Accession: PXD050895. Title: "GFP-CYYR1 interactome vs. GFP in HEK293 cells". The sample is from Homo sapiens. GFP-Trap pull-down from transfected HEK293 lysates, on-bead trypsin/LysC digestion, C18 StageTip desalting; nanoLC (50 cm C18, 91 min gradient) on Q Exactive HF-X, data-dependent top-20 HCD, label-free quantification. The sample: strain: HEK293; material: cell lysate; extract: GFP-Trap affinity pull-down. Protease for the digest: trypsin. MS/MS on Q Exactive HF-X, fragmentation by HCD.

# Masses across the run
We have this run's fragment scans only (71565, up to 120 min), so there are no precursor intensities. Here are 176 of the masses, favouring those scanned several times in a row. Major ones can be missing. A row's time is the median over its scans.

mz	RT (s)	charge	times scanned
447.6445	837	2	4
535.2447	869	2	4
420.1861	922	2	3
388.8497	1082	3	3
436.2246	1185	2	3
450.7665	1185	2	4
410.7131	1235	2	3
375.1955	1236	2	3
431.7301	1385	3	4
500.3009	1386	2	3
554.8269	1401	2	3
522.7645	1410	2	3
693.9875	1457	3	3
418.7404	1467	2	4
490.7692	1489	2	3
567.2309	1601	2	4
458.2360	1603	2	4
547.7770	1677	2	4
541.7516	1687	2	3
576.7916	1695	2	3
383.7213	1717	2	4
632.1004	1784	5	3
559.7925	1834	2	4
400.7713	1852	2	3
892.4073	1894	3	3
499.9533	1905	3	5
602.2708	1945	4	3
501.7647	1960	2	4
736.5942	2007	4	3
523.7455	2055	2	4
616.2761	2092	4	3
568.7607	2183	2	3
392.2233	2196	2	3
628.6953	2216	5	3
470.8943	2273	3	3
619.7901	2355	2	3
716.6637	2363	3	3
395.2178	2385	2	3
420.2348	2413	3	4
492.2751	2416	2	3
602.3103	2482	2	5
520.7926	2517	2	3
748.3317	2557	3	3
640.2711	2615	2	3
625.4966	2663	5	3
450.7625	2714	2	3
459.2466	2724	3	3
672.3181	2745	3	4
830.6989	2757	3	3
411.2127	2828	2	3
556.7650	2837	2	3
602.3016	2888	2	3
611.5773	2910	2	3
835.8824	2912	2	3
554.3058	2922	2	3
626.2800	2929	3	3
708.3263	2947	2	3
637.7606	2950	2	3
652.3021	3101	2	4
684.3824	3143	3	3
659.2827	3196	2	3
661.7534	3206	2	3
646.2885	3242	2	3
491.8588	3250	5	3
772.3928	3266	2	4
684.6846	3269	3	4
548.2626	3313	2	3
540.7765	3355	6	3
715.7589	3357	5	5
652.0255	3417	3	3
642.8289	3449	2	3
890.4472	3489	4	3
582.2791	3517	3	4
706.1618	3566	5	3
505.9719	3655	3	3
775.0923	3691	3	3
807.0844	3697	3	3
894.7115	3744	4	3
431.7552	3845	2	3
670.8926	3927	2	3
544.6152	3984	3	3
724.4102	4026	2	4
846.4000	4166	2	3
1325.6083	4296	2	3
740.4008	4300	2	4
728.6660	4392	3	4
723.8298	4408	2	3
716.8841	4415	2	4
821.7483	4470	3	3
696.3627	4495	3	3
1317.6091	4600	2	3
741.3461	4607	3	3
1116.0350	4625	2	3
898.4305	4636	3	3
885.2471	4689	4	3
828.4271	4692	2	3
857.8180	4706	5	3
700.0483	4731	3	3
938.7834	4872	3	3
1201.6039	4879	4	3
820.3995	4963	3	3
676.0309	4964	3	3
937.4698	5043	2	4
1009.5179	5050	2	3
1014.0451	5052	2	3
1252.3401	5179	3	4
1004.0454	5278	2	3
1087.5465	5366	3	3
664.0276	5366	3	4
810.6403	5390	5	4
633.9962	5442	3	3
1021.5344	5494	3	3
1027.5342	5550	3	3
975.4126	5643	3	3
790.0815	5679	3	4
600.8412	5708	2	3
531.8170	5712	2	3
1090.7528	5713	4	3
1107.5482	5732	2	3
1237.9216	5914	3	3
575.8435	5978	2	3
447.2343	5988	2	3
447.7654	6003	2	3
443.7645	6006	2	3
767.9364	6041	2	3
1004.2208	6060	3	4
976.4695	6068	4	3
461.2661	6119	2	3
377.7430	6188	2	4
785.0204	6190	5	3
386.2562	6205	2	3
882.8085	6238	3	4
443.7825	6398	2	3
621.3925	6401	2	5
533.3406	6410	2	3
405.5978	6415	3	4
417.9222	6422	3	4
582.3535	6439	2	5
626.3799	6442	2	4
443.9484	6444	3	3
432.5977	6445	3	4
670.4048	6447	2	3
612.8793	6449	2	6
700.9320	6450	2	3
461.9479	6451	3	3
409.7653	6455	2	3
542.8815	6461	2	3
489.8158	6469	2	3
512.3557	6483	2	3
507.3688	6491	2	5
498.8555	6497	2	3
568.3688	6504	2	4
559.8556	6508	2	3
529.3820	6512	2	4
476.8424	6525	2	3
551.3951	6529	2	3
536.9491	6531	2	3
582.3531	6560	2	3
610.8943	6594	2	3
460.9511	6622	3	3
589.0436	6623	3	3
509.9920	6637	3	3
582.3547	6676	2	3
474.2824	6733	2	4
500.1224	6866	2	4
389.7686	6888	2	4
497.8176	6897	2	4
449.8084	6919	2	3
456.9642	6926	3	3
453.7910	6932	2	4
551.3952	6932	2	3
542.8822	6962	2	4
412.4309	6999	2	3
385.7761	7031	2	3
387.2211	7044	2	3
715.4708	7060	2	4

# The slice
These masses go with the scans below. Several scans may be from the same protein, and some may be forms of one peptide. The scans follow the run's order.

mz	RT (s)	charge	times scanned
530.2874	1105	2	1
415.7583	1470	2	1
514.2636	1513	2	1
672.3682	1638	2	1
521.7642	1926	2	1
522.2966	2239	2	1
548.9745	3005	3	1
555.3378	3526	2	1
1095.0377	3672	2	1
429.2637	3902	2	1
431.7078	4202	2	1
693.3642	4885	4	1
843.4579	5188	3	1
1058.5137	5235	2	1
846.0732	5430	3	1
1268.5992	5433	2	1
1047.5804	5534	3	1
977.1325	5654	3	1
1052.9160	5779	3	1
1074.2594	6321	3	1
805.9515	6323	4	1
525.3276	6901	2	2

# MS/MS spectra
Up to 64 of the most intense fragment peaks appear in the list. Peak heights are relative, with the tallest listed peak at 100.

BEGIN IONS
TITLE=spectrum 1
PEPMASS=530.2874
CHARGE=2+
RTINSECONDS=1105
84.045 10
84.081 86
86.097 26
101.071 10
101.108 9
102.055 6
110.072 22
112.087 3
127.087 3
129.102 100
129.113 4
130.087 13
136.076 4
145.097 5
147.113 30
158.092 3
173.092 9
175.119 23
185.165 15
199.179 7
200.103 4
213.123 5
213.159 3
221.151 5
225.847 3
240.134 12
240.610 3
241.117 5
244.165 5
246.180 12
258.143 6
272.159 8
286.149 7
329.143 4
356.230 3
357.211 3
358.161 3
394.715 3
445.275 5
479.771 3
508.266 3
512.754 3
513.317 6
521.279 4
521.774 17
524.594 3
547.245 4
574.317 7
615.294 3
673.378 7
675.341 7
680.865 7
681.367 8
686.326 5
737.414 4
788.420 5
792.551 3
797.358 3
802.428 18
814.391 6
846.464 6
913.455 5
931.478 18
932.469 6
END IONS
Peak identities: 147.113 = y_1 | 246.180 = y_2 | 445.275 = y_4 | 574.317 = y_5 | 673.378 = y_6 | 802.428 = y_7 | 931.478 = y_8 | 258.143 = b_2 | 615.294 = b_5 | 686.326 = b_6 | 814.391 = b_7 | 913.455 = b_8 | 129.102 = y_1-H2O | 130.087 = y_1-NH3 | 356.230 = y_3-H2O | 357.211 = y_3-NH3 | 240.134 = b_2-H2O | 241.117 = b_2-NH3 | 797.358 = b_7-NH3 | 101.108 = a_1 | 521.279 = p-H2O^2+ | 521.774 = p-NH3^2+ | 329.143 = internal EAQ | 358.161 = internal EEV | 84.045 = immonium E-H2O | 84.081 = immonium K-NH3 | 101.071 = immonium Q | 102.055 = immonium E
ID: KEEVEAQVK
Match confidence: confident, 99%
Alternatives: none found
From: Isoform 1 of Putative E3 ubiquitin-protein ligase UNKL (UNKL, Q9H9P5-1) (or a close relative)

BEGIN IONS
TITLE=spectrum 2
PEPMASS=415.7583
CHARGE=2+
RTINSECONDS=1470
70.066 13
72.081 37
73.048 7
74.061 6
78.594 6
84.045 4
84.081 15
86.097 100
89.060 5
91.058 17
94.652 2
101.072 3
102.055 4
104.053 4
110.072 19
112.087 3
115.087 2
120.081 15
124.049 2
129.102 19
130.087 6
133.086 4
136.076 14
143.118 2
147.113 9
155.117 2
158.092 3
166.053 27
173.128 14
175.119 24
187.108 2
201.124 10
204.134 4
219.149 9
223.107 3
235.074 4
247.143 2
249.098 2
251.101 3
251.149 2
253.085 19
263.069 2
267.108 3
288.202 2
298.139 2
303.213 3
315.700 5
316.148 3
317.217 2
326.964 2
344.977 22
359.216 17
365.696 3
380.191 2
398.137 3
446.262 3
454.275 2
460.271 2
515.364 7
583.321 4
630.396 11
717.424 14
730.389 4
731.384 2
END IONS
Peak identities: 175.119 = y_1 | 303.213 = y_2 | 515.364 = y_4 | 630.396 = y_5 | 315.700 = y_5^2+ | 717.424 = y_6 | 359.216 = y_6^2+ | 201.124 = b_2 | 316.148 = b_3 | 158.092 = y_1-NH3 | 298.139 = b_3-H2O | 173.128 = a_2 | 72.081 = immonium V | 84.081 = immonium K-NH3 | 86.097 = immonium L/I | 112.087 = immonium R-NH3
ID: LSDVLKR
Match confidence: confident, 98%
Alternatives: none found
From: E3 ubiquitin-protein ligase TRIP12 (TRIP12, Q14669)

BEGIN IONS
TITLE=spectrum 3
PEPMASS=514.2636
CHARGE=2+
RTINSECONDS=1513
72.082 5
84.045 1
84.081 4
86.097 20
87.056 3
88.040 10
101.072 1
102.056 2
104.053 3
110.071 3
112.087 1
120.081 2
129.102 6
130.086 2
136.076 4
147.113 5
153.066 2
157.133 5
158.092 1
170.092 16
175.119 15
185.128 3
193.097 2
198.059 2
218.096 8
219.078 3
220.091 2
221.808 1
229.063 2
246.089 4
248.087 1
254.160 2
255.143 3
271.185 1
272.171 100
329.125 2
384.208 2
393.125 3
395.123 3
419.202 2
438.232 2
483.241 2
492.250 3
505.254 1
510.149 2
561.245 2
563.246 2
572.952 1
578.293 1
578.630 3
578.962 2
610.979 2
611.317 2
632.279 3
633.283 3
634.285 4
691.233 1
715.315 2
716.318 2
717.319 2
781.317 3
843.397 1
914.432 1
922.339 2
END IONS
Peak identities: 147.113 = y_1 | 438.232 = y_3 | 843.397 = y_6 | 914.432 = y_7 | 185.128 = b_2 | 129.102 = y_1-H2O | 130.086 = y_1-NH3 | 157.133 = a_2 | 505.254 = p-H2O^2+ | 84.045 = immonium Q-NH3 | 84.081 = immonium K-NH3 | 86.097 = immonium L/I | 87.056 = immonium N | 101.072 = immonium Q | 136.076 = immonium Y
ID: LANQYYQK
Match confidence: probable, 90%
Alternatives: none found
From: Eukaryotic elongation factor 2 kinase (EEF2K, O00418)

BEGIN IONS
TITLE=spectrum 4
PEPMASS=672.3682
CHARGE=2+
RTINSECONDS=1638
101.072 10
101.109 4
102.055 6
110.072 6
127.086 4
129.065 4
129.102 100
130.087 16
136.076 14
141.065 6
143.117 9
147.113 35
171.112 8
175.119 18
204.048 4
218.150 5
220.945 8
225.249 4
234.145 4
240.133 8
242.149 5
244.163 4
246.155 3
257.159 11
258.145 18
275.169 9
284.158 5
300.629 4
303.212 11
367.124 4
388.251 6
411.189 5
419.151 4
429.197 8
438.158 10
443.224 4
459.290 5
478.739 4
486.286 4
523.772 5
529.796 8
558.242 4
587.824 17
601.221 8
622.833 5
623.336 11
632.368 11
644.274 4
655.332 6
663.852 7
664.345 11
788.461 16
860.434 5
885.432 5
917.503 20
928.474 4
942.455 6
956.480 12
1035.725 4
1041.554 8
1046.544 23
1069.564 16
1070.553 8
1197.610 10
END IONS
Peak identities: 147.113 = y_1 | 275.169 = y_2 | 388.251 = y_3 | 459.290 = y_4 | 486.286 = y_8^2+ | 529.796 = y_9^2+ | 622.833 = y_11^2+ | 171.112 = b_2 | 885.432 = b_8 | 443.224 = b_8^2+ | 956.480 = b_9 | 478.739 = b_9^2+ | 1069.564 = b_10 | 1197.610 = b_11 | 129.102 = y_1-H2O | 130.087 = y_1-NH3 | 257.159 = y_2-H2O | 1041.554 = y_9-NH3 | 143.117 = a_2 | 258.145 = a_3 | 928.474 = a_9 | 663.852 = p-NH3^2+ | 101.072 = immonium Q
ID: VADSDRQLALQK
Match confidence: confident, 99%
Alternatives: none found
From: Isoform 1 of Putative E3 ubiquitin-protein ligase UNKL (UNKL, Q9H9P5-1) (or a close relative)

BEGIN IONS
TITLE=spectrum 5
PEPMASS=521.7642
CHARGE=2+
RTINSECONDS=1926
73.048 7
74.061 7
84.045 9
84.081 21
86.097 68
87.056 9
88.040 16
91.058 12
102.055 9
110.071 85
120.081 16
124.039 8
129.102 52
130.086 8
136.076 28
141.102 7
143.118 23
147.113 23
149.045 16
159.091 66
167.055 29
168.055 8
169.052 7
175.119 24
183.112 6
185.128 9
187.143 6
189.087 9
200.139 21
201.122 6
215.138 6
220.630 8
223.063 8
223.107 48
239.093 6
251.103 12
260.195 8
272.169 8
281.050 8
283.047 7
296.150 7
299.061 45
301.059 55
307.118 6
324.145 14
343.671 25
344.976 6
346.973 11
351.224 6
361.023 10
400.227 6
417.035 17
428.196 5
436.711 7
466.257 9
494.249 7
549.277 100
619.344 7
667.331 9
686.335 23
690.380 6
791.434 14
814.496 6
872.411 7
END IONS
Peak identities: 175.119 = y_1 | 549.277 = y_4 | 686.335 = y_5 | 343.671 = y_5^2+ | 872.411 = y_6 | 436.711 = y_6^2+ | 494.249 = b_4 | 428.196 = y_6-NH3^2+ | 143.118 = a_2 | 466.257 = a_4 | 296.150 = internal WH-CO | 324.145 = internal WH | 86.097 = immonium L/I | 87.056 = immonium N | 110.071 = immonium H | 136.076 = immonium Y | 159.091 = immonium W
ID: GLWHPYNR
Match confidence: confident, 98%
Alternatives: none found
From: E3 ubiquitin-protein ligase TRIP12 (TRIP12, Q14669)

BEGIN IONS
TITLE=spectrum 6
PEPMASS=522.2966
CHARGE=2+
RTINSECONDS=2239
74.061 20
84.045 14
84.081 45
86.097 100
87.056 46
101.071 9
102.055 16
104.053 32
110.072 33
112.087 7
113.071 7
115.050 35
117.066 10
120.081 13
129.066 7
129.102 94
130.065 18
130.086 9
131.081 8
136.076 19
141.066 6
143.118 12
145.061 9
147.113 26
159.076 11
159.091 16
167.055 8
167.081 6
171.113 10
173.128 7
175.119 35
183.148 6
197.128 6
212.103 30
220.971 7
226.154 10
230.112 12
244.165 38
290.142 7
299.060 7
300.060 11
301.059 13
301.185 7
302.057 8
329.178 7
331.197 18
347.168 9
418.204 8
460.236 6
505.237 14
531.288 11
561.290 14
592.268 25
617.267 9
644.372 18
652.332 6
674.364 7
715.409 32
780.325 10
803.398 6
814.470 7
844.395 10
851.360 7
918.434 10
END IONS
Peak identities: 175.119 = y_1 | 531.288 = y_4 | 644.372 = y_5 | 715.409 = y_6 | 814.470 = y_7 | 159.076 = b_2 | 230.112 = b_3 | 329.178 = b_4 | 141.066 = b_2-H2O | 212.103 = b_3-H2O | 131.081 = a_2 | 301.185 = a_4 | 84.045 = immonium E-H2O | 86.097 = immonium L/I | 101.071 = immonium Q | 102.055 = immonium E | 112.087 = immonium R-NH3
ID: ASAVALEVQR
Match confidence: confident, 99%
Alternatives: none found
From: Eukaryotic elongation factor 2 kinase (EEF2K, O00418)
Probable second peptide in the scan: GGSGSHNWGTVKDELTESPK, charge 4, m/z 522.25; its peaks: 115.050 = b_2 | 147.113 = y_1 | 244.165 = y_2 | 331.197 = y_3 | 460.236 = y_4 | 561.290 = y_5 | 918.434 = y_8

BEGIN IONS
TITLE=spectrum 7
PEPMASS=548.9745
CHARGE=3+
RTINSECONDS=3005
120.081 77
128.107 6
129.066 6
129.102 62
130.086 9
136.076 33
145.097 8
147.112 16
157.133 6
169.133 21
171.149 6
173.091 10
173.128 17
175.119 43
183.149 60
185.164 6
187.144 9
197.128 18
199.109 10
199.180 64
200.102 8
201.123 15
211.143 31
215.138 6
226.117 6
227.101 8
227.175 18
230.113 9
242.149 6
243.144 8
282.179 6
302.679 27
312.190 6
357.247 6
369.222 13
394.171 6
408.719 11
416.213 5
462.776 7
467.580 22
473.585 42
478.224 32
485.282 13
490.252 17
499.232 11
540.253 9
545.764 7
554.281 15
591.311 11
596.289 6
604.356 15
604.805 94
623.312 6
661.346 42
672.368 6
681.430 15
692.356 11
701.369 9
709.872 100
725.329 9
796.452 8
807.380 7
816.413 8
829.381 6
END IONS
Peak identities: 175.119 = y_1 | 604.356 = y_5 | 302.679 = y_5^2+ | 408.719 = y_7^2+ | 490.252 = y_8^2+ | 554.281 = y_9^2+ | 604.805 = y_10^2+ | 661.346 = y_11^2+ | 709.872 = y_12^2+ | 473.585 = y_12^3+ | 227.175 = b_2 | 701.369 = y_6-H2O | 545.764 = y_9-NH3^2+ | 596.289 = y_10-NH3^2+ | 199.180 = a_2 | 183.149 = internal LP-CO | 187.144 = internal LT-CO | 197.128 = internal LT-H2O | 211.143 = internal LP | 215.138 = internal LT | 230.113 = internal TQ | 312.190 = internal PLT | 136.076 = immonium Y
ID: LLPLTQYPDSSVRR
Match confidence: confident, 99%
Alternatives: none found
From: Protein HGH1 homolog (HGH1, Q9BTY7)

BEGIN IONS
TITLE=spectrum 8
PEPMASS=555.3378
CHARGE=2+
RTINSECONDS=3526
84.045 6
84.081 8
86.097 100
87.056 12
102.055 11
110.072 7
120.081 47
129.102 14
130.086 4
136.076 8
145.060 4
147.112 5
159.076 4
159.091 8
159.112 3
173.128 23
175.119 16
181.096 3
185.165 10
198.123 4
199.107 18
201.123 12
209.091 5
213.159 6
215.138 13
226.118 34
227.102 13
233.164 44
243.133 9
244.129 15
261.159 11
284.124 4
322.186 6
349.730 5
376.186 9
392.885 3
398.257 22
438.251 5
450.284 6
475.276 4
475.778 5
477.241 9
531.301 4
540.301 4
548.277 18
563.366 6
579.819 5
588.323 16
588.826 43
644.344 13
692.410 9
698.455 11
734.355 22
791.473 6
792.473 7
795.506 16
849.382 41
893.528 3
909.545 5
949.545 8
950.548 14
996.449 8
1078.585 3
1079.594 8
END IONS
Peak identities: 175.119 = y_1 | 698.455 = y_6 | 349.730 = y_6^2+ | 795.506 = y_7 | 398.257 = y_7^2+ | 909.545 = y_8 | 201.123 = b_2 | 173.128 = a_2 | 86.097 = immonium L/I | 87.056 = immonium N
ID: SLNPPLTIVR
Match confidence: probable, 90%
Alternatives: none found
From: E3 ubiquitin-protein ligase TRIP12 (TRIP12, Q14669)
Probable second peptide in the scan: GSVLEPEGTVEIKFR, charge 3, m/z 554.30; its peaks: 145.060 = b_2 | 244.129 = b_3 | 322.186 = y_2 | 450.284 = y_3 | 563.366 = y_4 | 692.410 = y_5 | 791.473 = y_6 | 949.545 = y_8 | 1078.585 = y_9

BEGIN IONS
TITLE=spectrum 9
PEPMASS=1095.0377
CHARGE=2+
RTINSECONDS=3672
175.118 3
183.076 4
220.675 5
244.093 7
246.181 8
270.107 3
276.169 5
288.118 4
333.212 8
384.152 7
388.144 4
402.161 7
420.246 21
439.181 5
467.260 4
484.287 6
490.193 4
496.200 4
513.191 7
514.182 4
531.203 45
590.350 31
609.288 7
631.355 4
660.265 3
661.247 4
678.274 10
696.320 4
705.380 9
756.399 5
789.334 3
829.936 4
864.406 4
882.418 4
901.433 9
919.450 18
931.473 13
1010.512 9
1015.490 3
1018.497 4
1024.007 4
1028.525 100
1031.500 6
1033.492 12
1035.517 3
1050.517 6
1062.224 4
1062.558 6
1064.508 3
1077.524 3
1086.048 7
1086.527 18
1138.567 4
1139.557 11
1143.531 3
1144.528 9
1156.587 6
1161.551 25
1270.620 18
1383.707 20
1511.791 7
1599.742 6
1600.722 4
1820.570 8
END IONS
Peak identities: 246.181 = y_2 | 333.212 = y_3 | 420.246 = y_4 | 590.350 = y_6 | 705.380 = y_7 | 931.473 = y_9 | 1028.525 = y_10 | 1156.587 = y_11 | 1270.620 = y_12 | 1383.707 = y_13 | 1511.791 = y_14 | 756.399 = y_14^2+ | 829.936 = y_15^2+ | 288.118 = b_3 | 402.161 = b_4 | 531.203 = b_5 | 678.274 = b_6 | 919.450 = b_8 | 1033.492 = b_9 | 1161.551 = b_10 | 1010.512 = y_10-H2O | 1138.567 = y_11-H2O | 1139.557 = y_11-NH3 | 183.076 = b_2-H2O | 270.107 = b_3-H2O | 384.152 = b_4-H2O | 513.191 = b_5-H2O | 514.182 = b_5-NH3 | 660.265 = b_6-H2O | 661.247 = b_6-NH3 | 789.334 = b_7-NH3 | 901.433 = b_8-H2O | 1015.490 = b_9-H2O | 1143.531 = b_10-H2O | 1144.528 = b_10-NH3 | 1086.527 = p-NH3^2+ | 244.093 = internal NE | 276.169 = internal FK | 388.144 = internal GSNE | 439.181 = internal PPED | 484.287 = internal KLNQ | 496.200 = internal PPEDG | 609.288 = internal PPEDGI
ID: [Acetyl]-TGSNEFKLNQPPEDGISSVK
Match confidence: confident, 99%
Alternatives: none found
From: Mitotic checkpoint protein BUB3 (BUB3, O43684)

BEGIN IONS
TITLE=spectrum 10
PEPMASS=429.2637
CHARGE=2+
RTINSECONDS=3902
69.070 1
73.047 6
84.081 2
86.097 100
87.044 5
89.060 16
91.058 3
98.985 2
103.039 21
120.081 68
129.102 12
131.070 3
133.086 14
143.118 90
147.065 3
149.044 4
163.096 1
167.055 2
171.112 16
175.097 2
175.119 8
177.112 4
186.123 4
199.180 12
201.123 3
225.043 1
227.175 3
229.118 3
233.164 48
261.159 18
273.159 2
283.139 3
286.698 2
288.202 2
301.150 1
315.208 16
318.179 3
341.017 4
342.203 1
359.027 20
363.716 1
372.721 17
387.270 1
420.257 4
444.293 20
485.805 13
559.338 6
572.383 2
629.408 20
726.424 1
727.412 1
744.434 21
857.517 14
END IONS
Peak identities: 175.119 = y_1 | 288.202 = y_2 | 387.270 = y_3 | 444.293 = y_4 | 572.383 = y_5 | 286.698 = y_5^2+ | 629.408 = y_6 | 315.208 = y_6^2+ | 744.434 = y_7 | 372.721 = y_7^2+ | 229.118 = b_2 | 726.424 = y_7-H2O | 727.412 = y_7-NH3 | 363.716 = y_7-H2O^2+ | 201.123 = a_2 | 420.257 = p-H2O^2+ | 857.517 = p | 301.150 = internal DGK | 84.081 = immonium K-NH3 | 86.097 = immonium L/I
ID: IDGKGVLR
Match confidence: confident, 99%
Alternatives: none found
From: Peroxiredoxin-2 (PRDX2, P32119)

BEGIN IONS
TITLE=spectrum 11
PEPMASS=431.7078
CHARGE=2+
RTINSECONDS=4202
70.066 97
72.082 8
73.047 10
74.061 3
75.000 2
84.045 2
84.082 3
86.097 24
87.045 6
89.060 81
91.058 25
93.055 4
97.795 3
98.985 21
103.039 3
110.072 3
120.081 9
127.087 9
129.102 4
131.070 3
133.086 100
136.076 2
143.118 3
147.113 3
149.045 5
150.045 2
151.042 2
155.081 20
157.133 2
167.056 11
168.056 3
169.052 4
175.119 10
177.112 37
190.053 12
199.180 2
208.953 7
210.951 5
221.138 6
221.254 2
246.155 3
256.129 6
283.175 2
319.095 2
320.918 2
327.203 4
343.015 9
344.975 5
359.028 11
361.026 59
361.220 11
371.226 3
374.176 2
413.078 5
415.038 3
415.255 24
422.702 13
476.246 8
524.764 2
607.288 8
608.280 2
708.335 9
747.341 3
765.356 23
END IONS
Peak identities: 175.119 = y_1 | 607.288 = y_5 | 256.129 = b_3 | 422.702 = p-H2O^2+ | 70.066 = immonium P | 72.082 = immonium V
ID: SAPSMVDR
Match confidence: possible, 60%
Alternatives: none found
From: Tetratricopeptide repeat protein 39C (TTC39C, Q8N584), if the peptide is right

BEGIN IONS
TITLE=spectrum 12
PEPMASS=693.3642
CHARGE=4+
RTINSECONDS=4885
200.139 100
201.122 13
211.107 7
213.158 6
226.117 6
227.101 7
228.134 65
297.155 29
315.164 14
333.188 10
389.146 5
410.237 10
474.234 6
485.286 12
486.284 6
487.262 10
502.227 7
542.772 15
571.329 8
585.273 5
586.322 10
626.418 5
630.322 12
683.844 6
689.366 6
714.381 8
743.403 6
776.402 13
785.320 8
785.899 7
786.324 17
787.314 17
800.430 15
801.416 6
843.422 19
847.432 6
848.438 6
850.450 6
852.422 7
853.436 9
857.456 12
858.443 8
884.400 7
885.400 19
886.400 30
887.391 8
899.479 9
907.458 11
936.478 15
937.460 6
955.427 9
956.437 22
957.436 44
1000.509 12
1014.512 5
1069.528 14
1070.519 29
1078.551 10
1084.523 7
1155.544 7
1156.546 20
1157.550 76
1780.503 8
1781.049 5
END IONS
Peak identities: 487.262 = y_4 | 857.456 = y_7 | 785.899 = y_13^2+ | 843.422 = y_14^2+ | 936.478 = y_16^2+ | 1014.512 = y_18^2+ | 714.381 = y_19^3+ | 630.322 = b_6 | 743.403 = b_7 | 800.430 = b_8
ID: KLGCEVLGVSVDSQFTHLAWINTPR
Match confidence: probable, 90%
Alternatives: none found
From: Peroxiredoxin-2 (PRDX2, P32119)
Probable second peptide in the scan: NLSLAVSDCFWK, charge 2, m/z 691.84; its peaks: 228.134 = b_2 | 315.164 = b_3 | 333.188 = y_2 | 785.320 = y_6 | 955.427 = y_8 | 1155.544 = y_10

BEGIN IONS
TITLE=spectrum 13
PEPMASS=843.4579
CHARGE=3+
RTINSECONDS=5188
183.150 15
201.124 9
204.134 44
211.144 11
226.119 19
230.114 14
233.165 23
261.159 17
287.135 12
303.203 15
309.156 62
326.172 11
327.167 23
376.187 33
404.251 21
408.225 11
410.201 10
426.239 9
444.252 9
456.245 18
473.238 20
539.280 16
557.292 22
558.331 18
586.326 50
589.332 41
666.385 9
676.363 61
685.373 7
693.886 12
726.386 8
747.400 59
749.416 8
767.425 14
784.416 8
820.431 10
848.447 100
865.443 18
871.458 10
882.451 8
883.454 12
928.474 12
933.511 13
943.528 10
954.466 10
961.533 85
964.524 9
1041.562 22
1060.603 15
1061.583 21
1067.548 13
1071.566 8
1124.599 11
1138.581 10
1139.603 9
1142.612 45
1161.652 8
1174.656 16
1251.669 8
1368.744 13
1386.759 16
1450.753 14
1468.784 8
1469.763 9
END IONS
Peak identities: 204.134 = y_2 | 303.203 = y_3 | 404.251 = y_4 | 589.332 = y_6 | 676.363 = y_7 | 747.400 = y_8 | 848.447 = y_9 | 961.533 = y_10 | 1060.603 = y_11 | 1161.652 = y_12 | 1386.759 = y_15 | 693.886 = y_15^2+ | 261.159 = b_2 | 376.187 = b_3 | 473.238 = b_4 | 586.326 = b_5 | 871.458 = b_8 | 928.474 = b_9 | 1041.562 = b_10 | 1142.612 = b_11 | 1468.784 = b_15 | 943.528 = y_10-H2O | 1368.744 = y_15-H2O | 685.373 = y_15-NH3^2+ | 1124.599 = b_11-H2O | 1450.753 = b_15-H2O | 233.165 = a_2 | 558.331 = a_5 | 183.150 = internal PL-CO | 201.124 = internal TV | 211.144 = internal PL | 226.119 = internal PGA | 230.114 = internal QT | 287.135 = internal GQT | 326.172 = internal LDP | 327.167 = internal TPGA | 456.245 = internal PTSGI | 557.292 = internal PTSGIT
ID: FLDPLPTSGITPGATVLTASGQTVGK
Match confidence: confident, 99%
Alternatives: none found
From: Iron-sulfur cluster assembly factor IBA57, mitochondrial (IBA57, Q5T440)

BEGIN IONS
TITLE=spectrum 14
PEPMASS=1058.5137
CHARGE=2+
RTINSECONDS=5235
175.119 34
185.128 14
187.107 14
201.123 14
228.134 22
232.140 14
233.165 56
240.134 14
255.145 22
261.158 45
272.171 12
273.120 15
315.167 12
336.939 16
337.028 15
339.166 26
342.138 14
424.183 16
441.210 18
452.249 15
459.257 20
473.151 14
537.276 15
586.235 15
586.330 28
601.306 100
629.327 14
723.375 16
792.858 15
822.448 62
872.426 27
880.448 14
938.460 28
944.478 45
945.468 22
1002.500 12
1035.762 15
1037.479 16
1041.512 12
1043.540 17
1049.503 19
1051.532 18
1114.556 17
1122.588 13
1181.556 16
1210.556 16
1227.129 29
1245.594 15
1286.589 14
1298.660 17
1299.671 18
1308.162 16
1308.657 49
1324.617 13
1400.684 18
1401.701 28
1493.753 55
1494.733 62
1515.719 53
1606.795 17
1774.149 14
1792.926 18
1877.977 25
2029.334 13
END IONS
Peak identities: 175.119 = y_1 | 272.171 = y_2 | 601.306 = y_6 | 872.426 = y_9 | 1114.556 = y_11 | 822.448 = y_15^2+ | 944.478 = y_17^2+ | 473.151 = b_4 | 586.235 = b_5 | 1002.500 = b_8 | 1400.684 = b_12 | 1515.719 = b_13 | 255.145 = y_2-NH3 | 1049.503 = p-H2O^2+ | 273.120 = internal GQS
ID: [Acetyl]-ADEDLIFRLEGVDGGQSPR
Match confidence: confident, 99%
Alternatives: none found
From: Eukaryotic elongation factor 2 kinase (EEF2K, O00418)

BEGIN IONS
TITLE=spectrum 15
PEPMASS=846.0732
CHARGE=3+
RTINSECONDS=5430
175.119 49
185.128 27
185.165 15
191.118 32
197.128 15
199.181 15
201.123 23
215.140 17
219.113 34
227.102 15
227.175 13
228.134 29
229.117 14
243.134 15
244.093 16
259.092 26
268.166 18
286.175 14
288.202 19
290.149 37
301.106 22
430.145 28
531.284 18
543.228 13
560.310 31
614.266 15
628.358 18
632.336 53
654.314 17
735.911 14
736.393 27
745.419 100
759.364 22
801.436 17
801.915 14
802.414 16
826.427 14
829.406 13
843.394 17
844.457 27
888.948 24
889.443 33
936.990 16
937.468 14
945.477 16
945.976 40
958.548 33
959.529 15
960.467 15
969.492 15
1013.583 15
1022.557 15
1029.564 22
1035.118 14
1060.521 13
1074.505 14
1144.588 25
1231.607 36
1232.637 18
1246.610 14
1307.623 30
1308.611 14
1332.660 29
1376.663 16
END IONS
Peak identities: 175.119 = y_1 | 288.202 = y_2 | 531.284 = y_4 | 632.336 = y_5 | 745.419 = y_6 | 958.548 = y_8 | 1029.564 = y_9 | 1144.588 = y_10 | 1231.607 = y_11 | 1332.660 = y_12 | 228.134 = b_2
ID: LNEDMACSVAGITSDANVLTNELR
Match confidence: probable, 90%
Alternatives: none found
From: Proteasome subunit alpha type-4 (PSMA4, P25789)

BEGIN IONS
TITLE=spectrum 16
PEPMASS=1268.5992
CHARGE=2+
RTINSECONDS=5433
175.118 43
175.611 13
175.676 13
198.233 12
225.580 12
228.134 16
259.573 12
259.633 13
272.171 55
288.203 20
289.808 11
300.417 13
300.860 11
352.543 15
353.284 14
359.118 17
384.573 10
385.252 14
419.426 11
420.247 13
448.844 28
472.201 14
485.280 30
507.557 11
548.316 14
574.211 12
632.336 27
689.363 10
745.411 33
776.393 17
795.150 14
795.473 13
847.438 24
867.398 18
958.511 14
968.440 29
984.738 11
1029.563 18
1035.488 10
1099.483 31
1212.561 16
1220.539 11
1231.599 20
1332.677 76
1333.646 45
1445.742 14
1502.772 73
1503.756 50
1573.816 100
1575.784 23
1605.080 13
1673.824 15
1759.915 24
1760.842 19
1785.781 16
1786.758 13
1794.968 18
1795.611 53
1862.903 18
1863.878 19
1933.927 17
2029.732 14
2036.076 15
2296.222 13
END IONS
Same neutral mass as scan 15, in a different charge state and at about the same time. The peaks in common include that scan's b_2, y_1, y_2, y_5, y_6, y_9 and y_12.
Peak identities: 175.118 = y_1 | 288.203 = y_2 | 632.336 = y_5 | 745.411 = y_6 | 1029.563 = y_9 | 1332.677 = y_12 | 1445.742 = y_13 | 1502.772 = y_14 | 1573.816 = y_15 | 1759.915 = y_17 | 1862.903 = y_18 | 1933.927 = y_19 | 228.134 = b_2 | 472.201 = b_4 | 359.118 = internal NED
ID: LNEDMACSVAGITSDANVLTNELR
Match confidence: confident, 99%
Alternatives: none found
From: Proteasome subunit alpha type-4 (PSMA4, P25789)

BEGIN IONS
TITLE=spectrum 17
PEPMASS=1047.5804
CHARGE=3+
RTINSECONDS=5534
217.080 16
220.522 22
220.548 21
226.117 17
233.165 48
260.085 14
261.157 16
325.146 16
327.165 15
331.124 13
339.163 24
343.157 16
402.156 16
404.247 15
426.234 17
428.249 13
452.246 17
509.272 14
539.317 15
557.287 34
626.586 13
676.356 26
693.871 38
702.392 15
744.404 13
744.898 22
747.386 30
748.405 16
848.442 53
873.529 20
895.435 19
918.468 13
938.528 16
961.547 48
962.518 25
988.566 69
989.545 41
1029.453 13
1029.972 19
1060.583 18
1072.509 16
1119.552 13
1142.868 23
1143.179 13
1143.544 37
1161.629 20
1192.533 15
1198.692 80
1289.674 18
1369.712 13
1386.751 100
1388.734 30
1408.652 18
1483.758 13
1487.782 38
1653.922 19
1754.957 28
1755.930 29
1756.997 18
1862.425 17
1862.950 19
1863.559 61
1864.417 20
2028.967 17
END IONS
Compared with scan 13, this peptide measures about 612.37 Da heavier. Recurring here: scan 13's y_7, y_8, y_9, y_10, y_11, y_12, y_15 and y_15^2+. Moved by the same mass: scan 13's b_2 to 873.529 (b_7 here), b_3 to 988.566 (b_8 here), b_5 to 1198.692 (b_10 here), b_10 to 1653.922 (b_15 here), b_11 to 1754.957 (b_16 here).
Peak identities: 404.247 = y_4 | 676.356 = y_7 | 747.386 = y_8 | 848.442 = y_9 | 961.547 = y_10 | 1060.583 = y_11 | 1161.629 = y_12 | 1289.674 = y_14 | 1386.751 = y_15 | 693.871 = y_15^2+ | 1487.782 = y_16 | 744.404 = y_16^2+ | 261.157 = b_2 | 873.529 = b_7 | 988.566 = b_8 | 1198.692 = b_10 | 1653.922 = b_15 | 1754.957 = b_16 | 1369.712 = y_15-NH3 | 233.165 = a_2 | 226.117 = internal PGA | 327.165 = internal TPGA | 343.157 = internal PTSG | 539.317 = internal PGATVL | 557.287 = internal PTSGIT
ID: LFPVRFLDPLPTSGITPGATVLTASGQTVGK
Match confidence: probable, 90%
Alternatives: none found
From: Iron-sulfur cluster assembly factor IBA57, mitochondrial (IBA57, Q5T440)

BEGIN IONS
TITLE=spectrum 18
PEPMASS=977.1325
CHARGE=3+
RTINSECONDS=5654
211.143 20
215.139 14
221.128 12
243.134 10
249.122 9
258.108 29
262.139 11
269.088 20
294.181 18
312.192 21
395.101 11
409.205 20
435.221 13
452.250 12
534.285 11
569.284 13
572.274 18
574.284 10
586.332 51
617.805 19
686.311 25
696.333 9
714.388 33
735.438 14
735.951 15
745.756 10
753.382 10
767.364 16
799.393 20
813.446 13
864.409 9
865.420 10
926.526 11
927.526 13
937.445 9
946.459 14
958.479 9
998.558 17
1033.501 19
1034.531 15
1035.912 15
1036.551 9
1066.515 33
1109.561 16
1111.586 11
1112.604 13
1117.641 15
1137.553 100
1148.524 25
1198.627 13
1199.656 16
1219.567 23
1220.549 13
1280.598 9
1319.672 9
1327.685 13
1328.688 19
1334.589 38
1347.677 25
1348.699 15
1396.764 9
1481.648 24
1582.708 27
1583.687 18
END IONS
Peak identities: 262.139 = y_2 | 409.205 = y_3 | 572.274 = y_4 | 686.311 = y_5 | 799.393 = y_6 | 946.459 = y_7 | 1033.501 = y_8 | 1148.524 = y_9 | 1219.567 = y_10 | 1334.589 = y_11 | 1481.648 = y_12 | 1582.708 = y_13 | 258.108 = b_3 | 753.382 = b_7 | 1066.515 = b_10 | 1137.553 = b_11 | 569.284 = b_11^2+ | 617.805 = b_12^2+ | 1347.677 = b_13 | 1109.561 = a_11 | 211.143 = internal LP | 215.139 = internal IT | 221.128 = internal TF-CO | 243.134 = internal EL | 249.122 = internal TF | 294.181 = internal PIT-H2O | 312.192 = internal PIT | 574.284 = internal PITFD | 696.333 = internal PREPSE
ID: GAELPREPSEAPITFDADSFLNYFDK
Match confidence: confident, 99%
Alternatives: none found
From: Protein ecdysoneless homolog (ECD, O95905)

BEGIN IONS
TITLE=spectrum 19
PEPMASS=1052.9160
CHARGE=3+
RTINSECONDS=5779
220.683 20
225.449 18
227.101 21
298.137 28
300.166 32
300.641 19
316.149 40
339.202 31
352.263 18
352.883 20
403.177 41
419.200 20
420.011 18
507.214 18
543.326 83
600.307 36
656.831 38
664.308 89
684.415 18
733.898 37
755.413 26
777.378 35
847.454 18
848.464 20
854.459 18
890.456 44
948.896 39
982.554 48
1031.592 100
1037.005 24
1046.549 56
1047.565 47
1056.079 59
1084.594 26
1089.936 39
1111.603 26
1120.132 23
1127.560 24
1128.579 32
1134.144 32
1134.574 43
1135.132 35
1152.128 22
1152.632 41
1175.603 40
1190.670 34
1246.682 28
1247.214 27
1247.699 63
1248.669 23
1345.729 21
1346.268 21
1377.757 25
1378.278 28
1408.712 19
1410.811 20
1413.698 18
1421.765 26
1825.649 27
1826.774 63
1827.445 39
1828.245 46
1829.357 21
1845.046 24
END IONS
Peak identities: 664.308 = y_6 | 777.378 = y_7 | 890.456 = y_8 | 1046.549 = y_10 | 1175.603 = y_11 | 656.831 = y_12^2+ | 1413.698 = y_13 | 1152.128 = y_21^2+ | 1377.757 = y_25^2+ | 316.149 = b_3 | 403.177 = b_4 | 854.459 = b_8 | 1845.046 = b_17 | 1056.079 = b_19^2+ | 1084.594 = b_20^2+ | 1134.144 = b_21^2+ | 1190.670 = b_22^2+ | 1247.214 = b_23^2+ | 600.307 = y_6-CH4SO | 1111.603 = y_11-CH4SO | 1120.132 = y_21-CH4SO^2+ | 298.137 = b_3-H2O | 982.554 = b_18-H2O^2+ | 1047.565 = b_19-NH3^2+ | 339.202 = internal PIQ | 1152.632 = y_21^2+ M+1
ID: [Acetyl]-SSVSPIQIPSRLPLLLTHEGVLLPGSTM[Oxidation]R
Match confidence: probable, 90%
Alternatives: none found
From: Lon protease homolog 2, peroxisomal (LONP2, Q86WA8)

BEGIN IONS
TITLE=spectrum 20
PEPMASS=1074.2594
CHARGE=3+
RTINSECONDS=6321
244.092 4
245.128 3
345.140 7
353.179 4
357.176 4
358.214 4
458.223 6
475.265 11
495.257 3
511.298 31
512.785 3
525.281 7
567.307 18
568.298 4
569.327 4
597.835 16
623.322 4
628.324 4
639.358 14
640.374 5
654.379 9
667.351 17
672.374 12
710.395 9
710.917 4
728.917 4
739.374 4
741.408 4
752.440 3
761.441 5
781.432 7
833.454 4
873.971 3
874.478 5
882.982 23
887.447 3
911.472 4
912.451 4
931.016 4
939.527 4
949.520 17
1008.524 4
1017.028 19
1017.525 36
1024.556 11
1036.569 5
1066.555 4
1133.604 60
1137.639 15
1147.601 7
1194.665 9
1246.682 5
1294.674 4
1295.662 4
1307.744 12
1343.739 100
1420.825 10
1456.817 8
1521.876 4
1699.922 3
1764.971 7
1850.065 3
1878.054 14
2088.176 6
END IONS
Peak identities: 511.298 = y_5 | 639.358 = y_7 | 710.395 = y_8 | 781.432 = y_9 | 949.520 = y_11 | 475.265 = y_11^2+ | 1133.604 = y_13 | 567.307 = y_13^2+ | 1246.682 = y_14 | 1343.739 = y_15 | 672.374 = y_15^2+ | 1456.817 = y_16 | 728.917 = y_16^2+ | 1699.922 = y_18 | 525.281 = b_5 | 667.351 = b_7 | 911.472 = b_9 | 1024.556 = b_10 | 512.785 = b_10^2+ | 1137.639 = b_11 | 569.327 = b_11^2+ | 1194.665 = b_12 | 597.835 = b_12^2+ | 1307.744 = b_13 | 654.379 = b_13^2+ | 1420.825 = b_14 | 710.917 = b_14^2+ | 1521.876 = b_15 | 761.441 = b_15^2+ | 1764.971 = b_17 | 882.982 = b_17^2+ | 1878.054 = b_18 | 939.527 = b_18^2+ | 2088.176 = b_20 | 752.440 = b_15-H2O^2+ | 873.971 = b_17-H2O^2+ | 874.478 = b_17-NH3^2+ | 931.016 = b_18-NH3^2+ | 244.092 = internal NE | 245.128 = internal PF | 345.140 = internal TNE | 353.179 = internal PSPA | 357.176 = internal NEL | 358.214 = internal PFL | 458.223 = internal LTNE | 495.257 = internal PSPAAA
ID: VRGPDAAPFLLGLLTNELPLPSPAAAGAPPAAR
Match confidence: probable, 90%
Alternatives: none found
From: Iron-sulfur cluster assembly factor IBA57, mitochondrial (IBA57, Q5T440)

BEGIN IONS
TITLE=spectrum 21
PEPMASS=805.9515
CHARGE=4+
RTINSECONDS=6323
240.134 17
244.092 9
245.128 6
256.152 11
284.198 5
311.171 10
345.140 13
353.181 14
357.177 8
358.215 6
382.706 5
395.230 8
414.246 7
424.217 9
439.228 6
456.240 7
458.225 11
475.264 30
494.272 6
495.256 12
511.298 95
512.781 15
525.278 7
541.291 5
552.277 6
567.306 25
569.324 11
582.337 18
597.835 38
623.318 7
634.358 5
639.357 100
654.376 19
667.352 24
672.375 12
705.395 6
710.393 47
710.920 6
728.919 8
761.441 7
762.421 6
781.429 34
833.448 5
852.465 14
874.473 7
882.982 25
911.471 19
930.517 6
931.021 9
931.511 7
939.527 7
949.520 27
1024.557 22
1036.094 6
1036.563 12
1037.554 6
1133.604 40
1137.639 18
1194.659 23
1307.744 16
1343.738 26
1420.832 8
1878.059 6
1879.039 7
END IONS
Same neutral mass as scan 20, at another charge and at about the same time. Recurring here: that scan's y_9, y_11, y_11^2+, y_13, y_13^2+, y_15, y_15^2+ and y_16^2+.
Peak identities: 414.246 = y_4 | 511.298 = y_5 | 256.152 = y_5^2+ | 582.337 = y_6 | 639.357 = y_7 | 710.393 = y_8 | 781.429 = y_9 | 852.465 = y_10 | 949.520 = y_11 | 475.264 = y_11^2+ | 1133.604 = y_13 | 567.306 = y_13^2+ | 1343.738 = y_15 | 672.375 = y_15^2+ | 728.919 = y_16^2+ | 525.278 = b_5 | 667.352 = b_7 | 382.706 = b_8^2+ | 911.471 = b_9 | 456.240 = b_9^2+ | 1024.557 = b_10 | 512.781 = b_10^2+ | 1137.639 = b_11 | 569.324 = b_11^2+ | 1194.659 = b_12 | 597.835 = b_12^2+ | 1307.744 = b_13 | 654.376 = b_13^2+ | 1420.832 = b_14 | 710.920 = b_14^2+ | 761.441 = b_15^2+ | 882.982 = b_17^2+ | 1878.059 = b_18 | 939.527 = b_18^2+ | 494.272 = y_5-NH3 | 874.473 = b_17-NH3^2+ | 930.517 = b_18-H2O^2+ | 931.021 = b_18-NH3^2+ | 240.134 = internal AAP | 244.092 = internal NE | 245.128 = internal PF | 284.198 = internal LLG | 311.171 = internal PAAA | 345.140 = internal TNE | 353.181 = internal PSPA | 357.177 = internal NEL | 395.230 = internal PLPS | 424.217 = internal PSPAA | 439.228 = internal PAAAGA | 458.225 = internal LTNE | 495.256 = internal PSPAAA
ID: VRGPDAAPFLLGLLTNELPLPSPAAAGAPPAAR
Match confidence: confident, 99%
Alternatives: none found
From: Iron-sulfur cluster assembly factor IBA57, mitochondrial (IBA57, Q5T440)

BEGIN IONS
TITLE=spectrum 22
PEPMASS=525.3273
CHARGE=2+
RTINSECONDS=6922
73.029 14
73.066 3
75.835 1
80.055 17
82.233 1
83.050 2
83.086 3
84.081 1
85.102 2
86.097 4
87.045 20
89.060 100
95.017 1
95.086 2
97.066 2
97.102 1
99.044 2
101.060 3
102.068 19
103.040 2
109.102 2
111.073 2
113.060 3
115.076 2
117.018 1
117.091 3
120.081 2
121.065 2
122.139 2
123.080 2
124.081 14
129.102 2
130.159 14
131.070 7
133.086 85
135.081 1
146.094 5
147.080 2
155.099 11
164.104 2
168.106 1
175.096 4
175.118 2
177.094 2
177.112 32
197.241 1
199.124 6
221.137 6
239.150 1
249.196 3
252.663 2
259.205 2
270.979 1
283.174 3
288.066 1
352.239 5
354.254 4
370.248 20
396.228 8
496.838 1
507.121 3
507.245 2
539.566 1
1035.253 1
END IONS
Peak identities: -
ID: no peptide assigned

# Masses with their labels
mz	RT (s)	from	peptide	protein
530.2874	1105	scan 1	KEEVEAQVK	UNKL (or a close relative)
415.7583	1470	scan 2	LSDVLKR	TRIP12
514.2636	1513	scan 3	LANQYYQK	EEF2K
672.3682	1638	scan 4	VADSDRQLALQK	UNKL (or a close relative)
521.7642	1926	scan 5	GLWHPYNR	TRIP12
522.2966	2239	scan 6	ASAVALEVQR	EEF2K
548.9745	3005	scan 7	LLPLTQYPDSSVRR	HGH1
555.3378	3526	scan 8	SLNPPLTIVR	TRIP12
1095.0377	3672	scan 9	[Acetyl]-TGSNEFKLNQPPEDGISSVK	BUB3
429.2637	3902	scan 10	IDGKGVLR	PRDX2
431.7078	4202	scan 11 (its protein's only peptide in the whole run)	SAPSMVDR (uncertain)	TTC39C, if the peptide is right (rests on one peptide)
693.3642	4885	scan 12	KLGCEVLGVSVDSQFTHLAWINTPR	PRDX2
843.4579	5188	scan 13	FLDPLPTSGITPGATVLTASGQTVGK	IBA57
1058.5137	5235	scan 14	[Acetyl]-ADEDLIFRLEGVDGGQSPR	EEF2K
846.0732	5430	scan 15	LNEDMACSVAGITSDANVLTNELR	PSMA4
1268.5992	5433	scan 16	LNEDMACSVAGITSDANVLTNELR	PSMA4
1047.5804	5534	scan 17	LFPVRFLDPLPTSGITPGATVLTASGQTVGK	IBA57
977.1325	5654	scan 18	GAELPREPSEAPITFDADSFLNYFDK	ECD
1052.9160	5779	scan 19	[Acetyl]-SSVSPIQIPSRLPLLLTHEGVLLPGSTM[Oxidation]R	LONP2
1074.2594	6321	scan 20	VRGPDAAPFLLGLLTNELPLPSPAAAGAPPAAR	IBA57
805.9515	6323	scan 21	VRGPDAAPFLLGLLTNELPLPSPAAAGAPPAAR	IBA57
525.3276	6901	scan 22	unassigned	-

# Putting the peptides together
- Scans 1 and 4: 2 peptides of Isoform 1 of Putative E3 ubiquitin-protein ligase UNKL (UNKL, Q9H9P5-1). These scans cover residues 113-133 of its 232 residues. Each could also come from a close relative.
- Scans 2, 5 and 8: 3 peptides of E3 ubiquitin-protein ligase TRIP12 (TRIP12, Q14669). These scans cover residues 770-777, 996-1002 and 1931-1940 of its 1992 residues.
- Scans 3, 6 and 14: 3 peptides of Eukaryotic elongation factor 2 kinase (EEF2K, O00418). These scans cover residues 2-20, 499-508 and 708-715 of its 725 residues.
- Scans 10 and 12: 2 peptides of Peroxiredoxin-2 (PRDX2, P32119). These scans cover residues 67-91 and 132-139 of its 198 residues.
- Scans 13, 17, 20 and 21: 3 peptides of Iron-sulfur cluster assembly factor IBA57, mitochondrial (IBA57, Q5T440). These scans cover residues 61-93 and 279-309 of its 356 residues.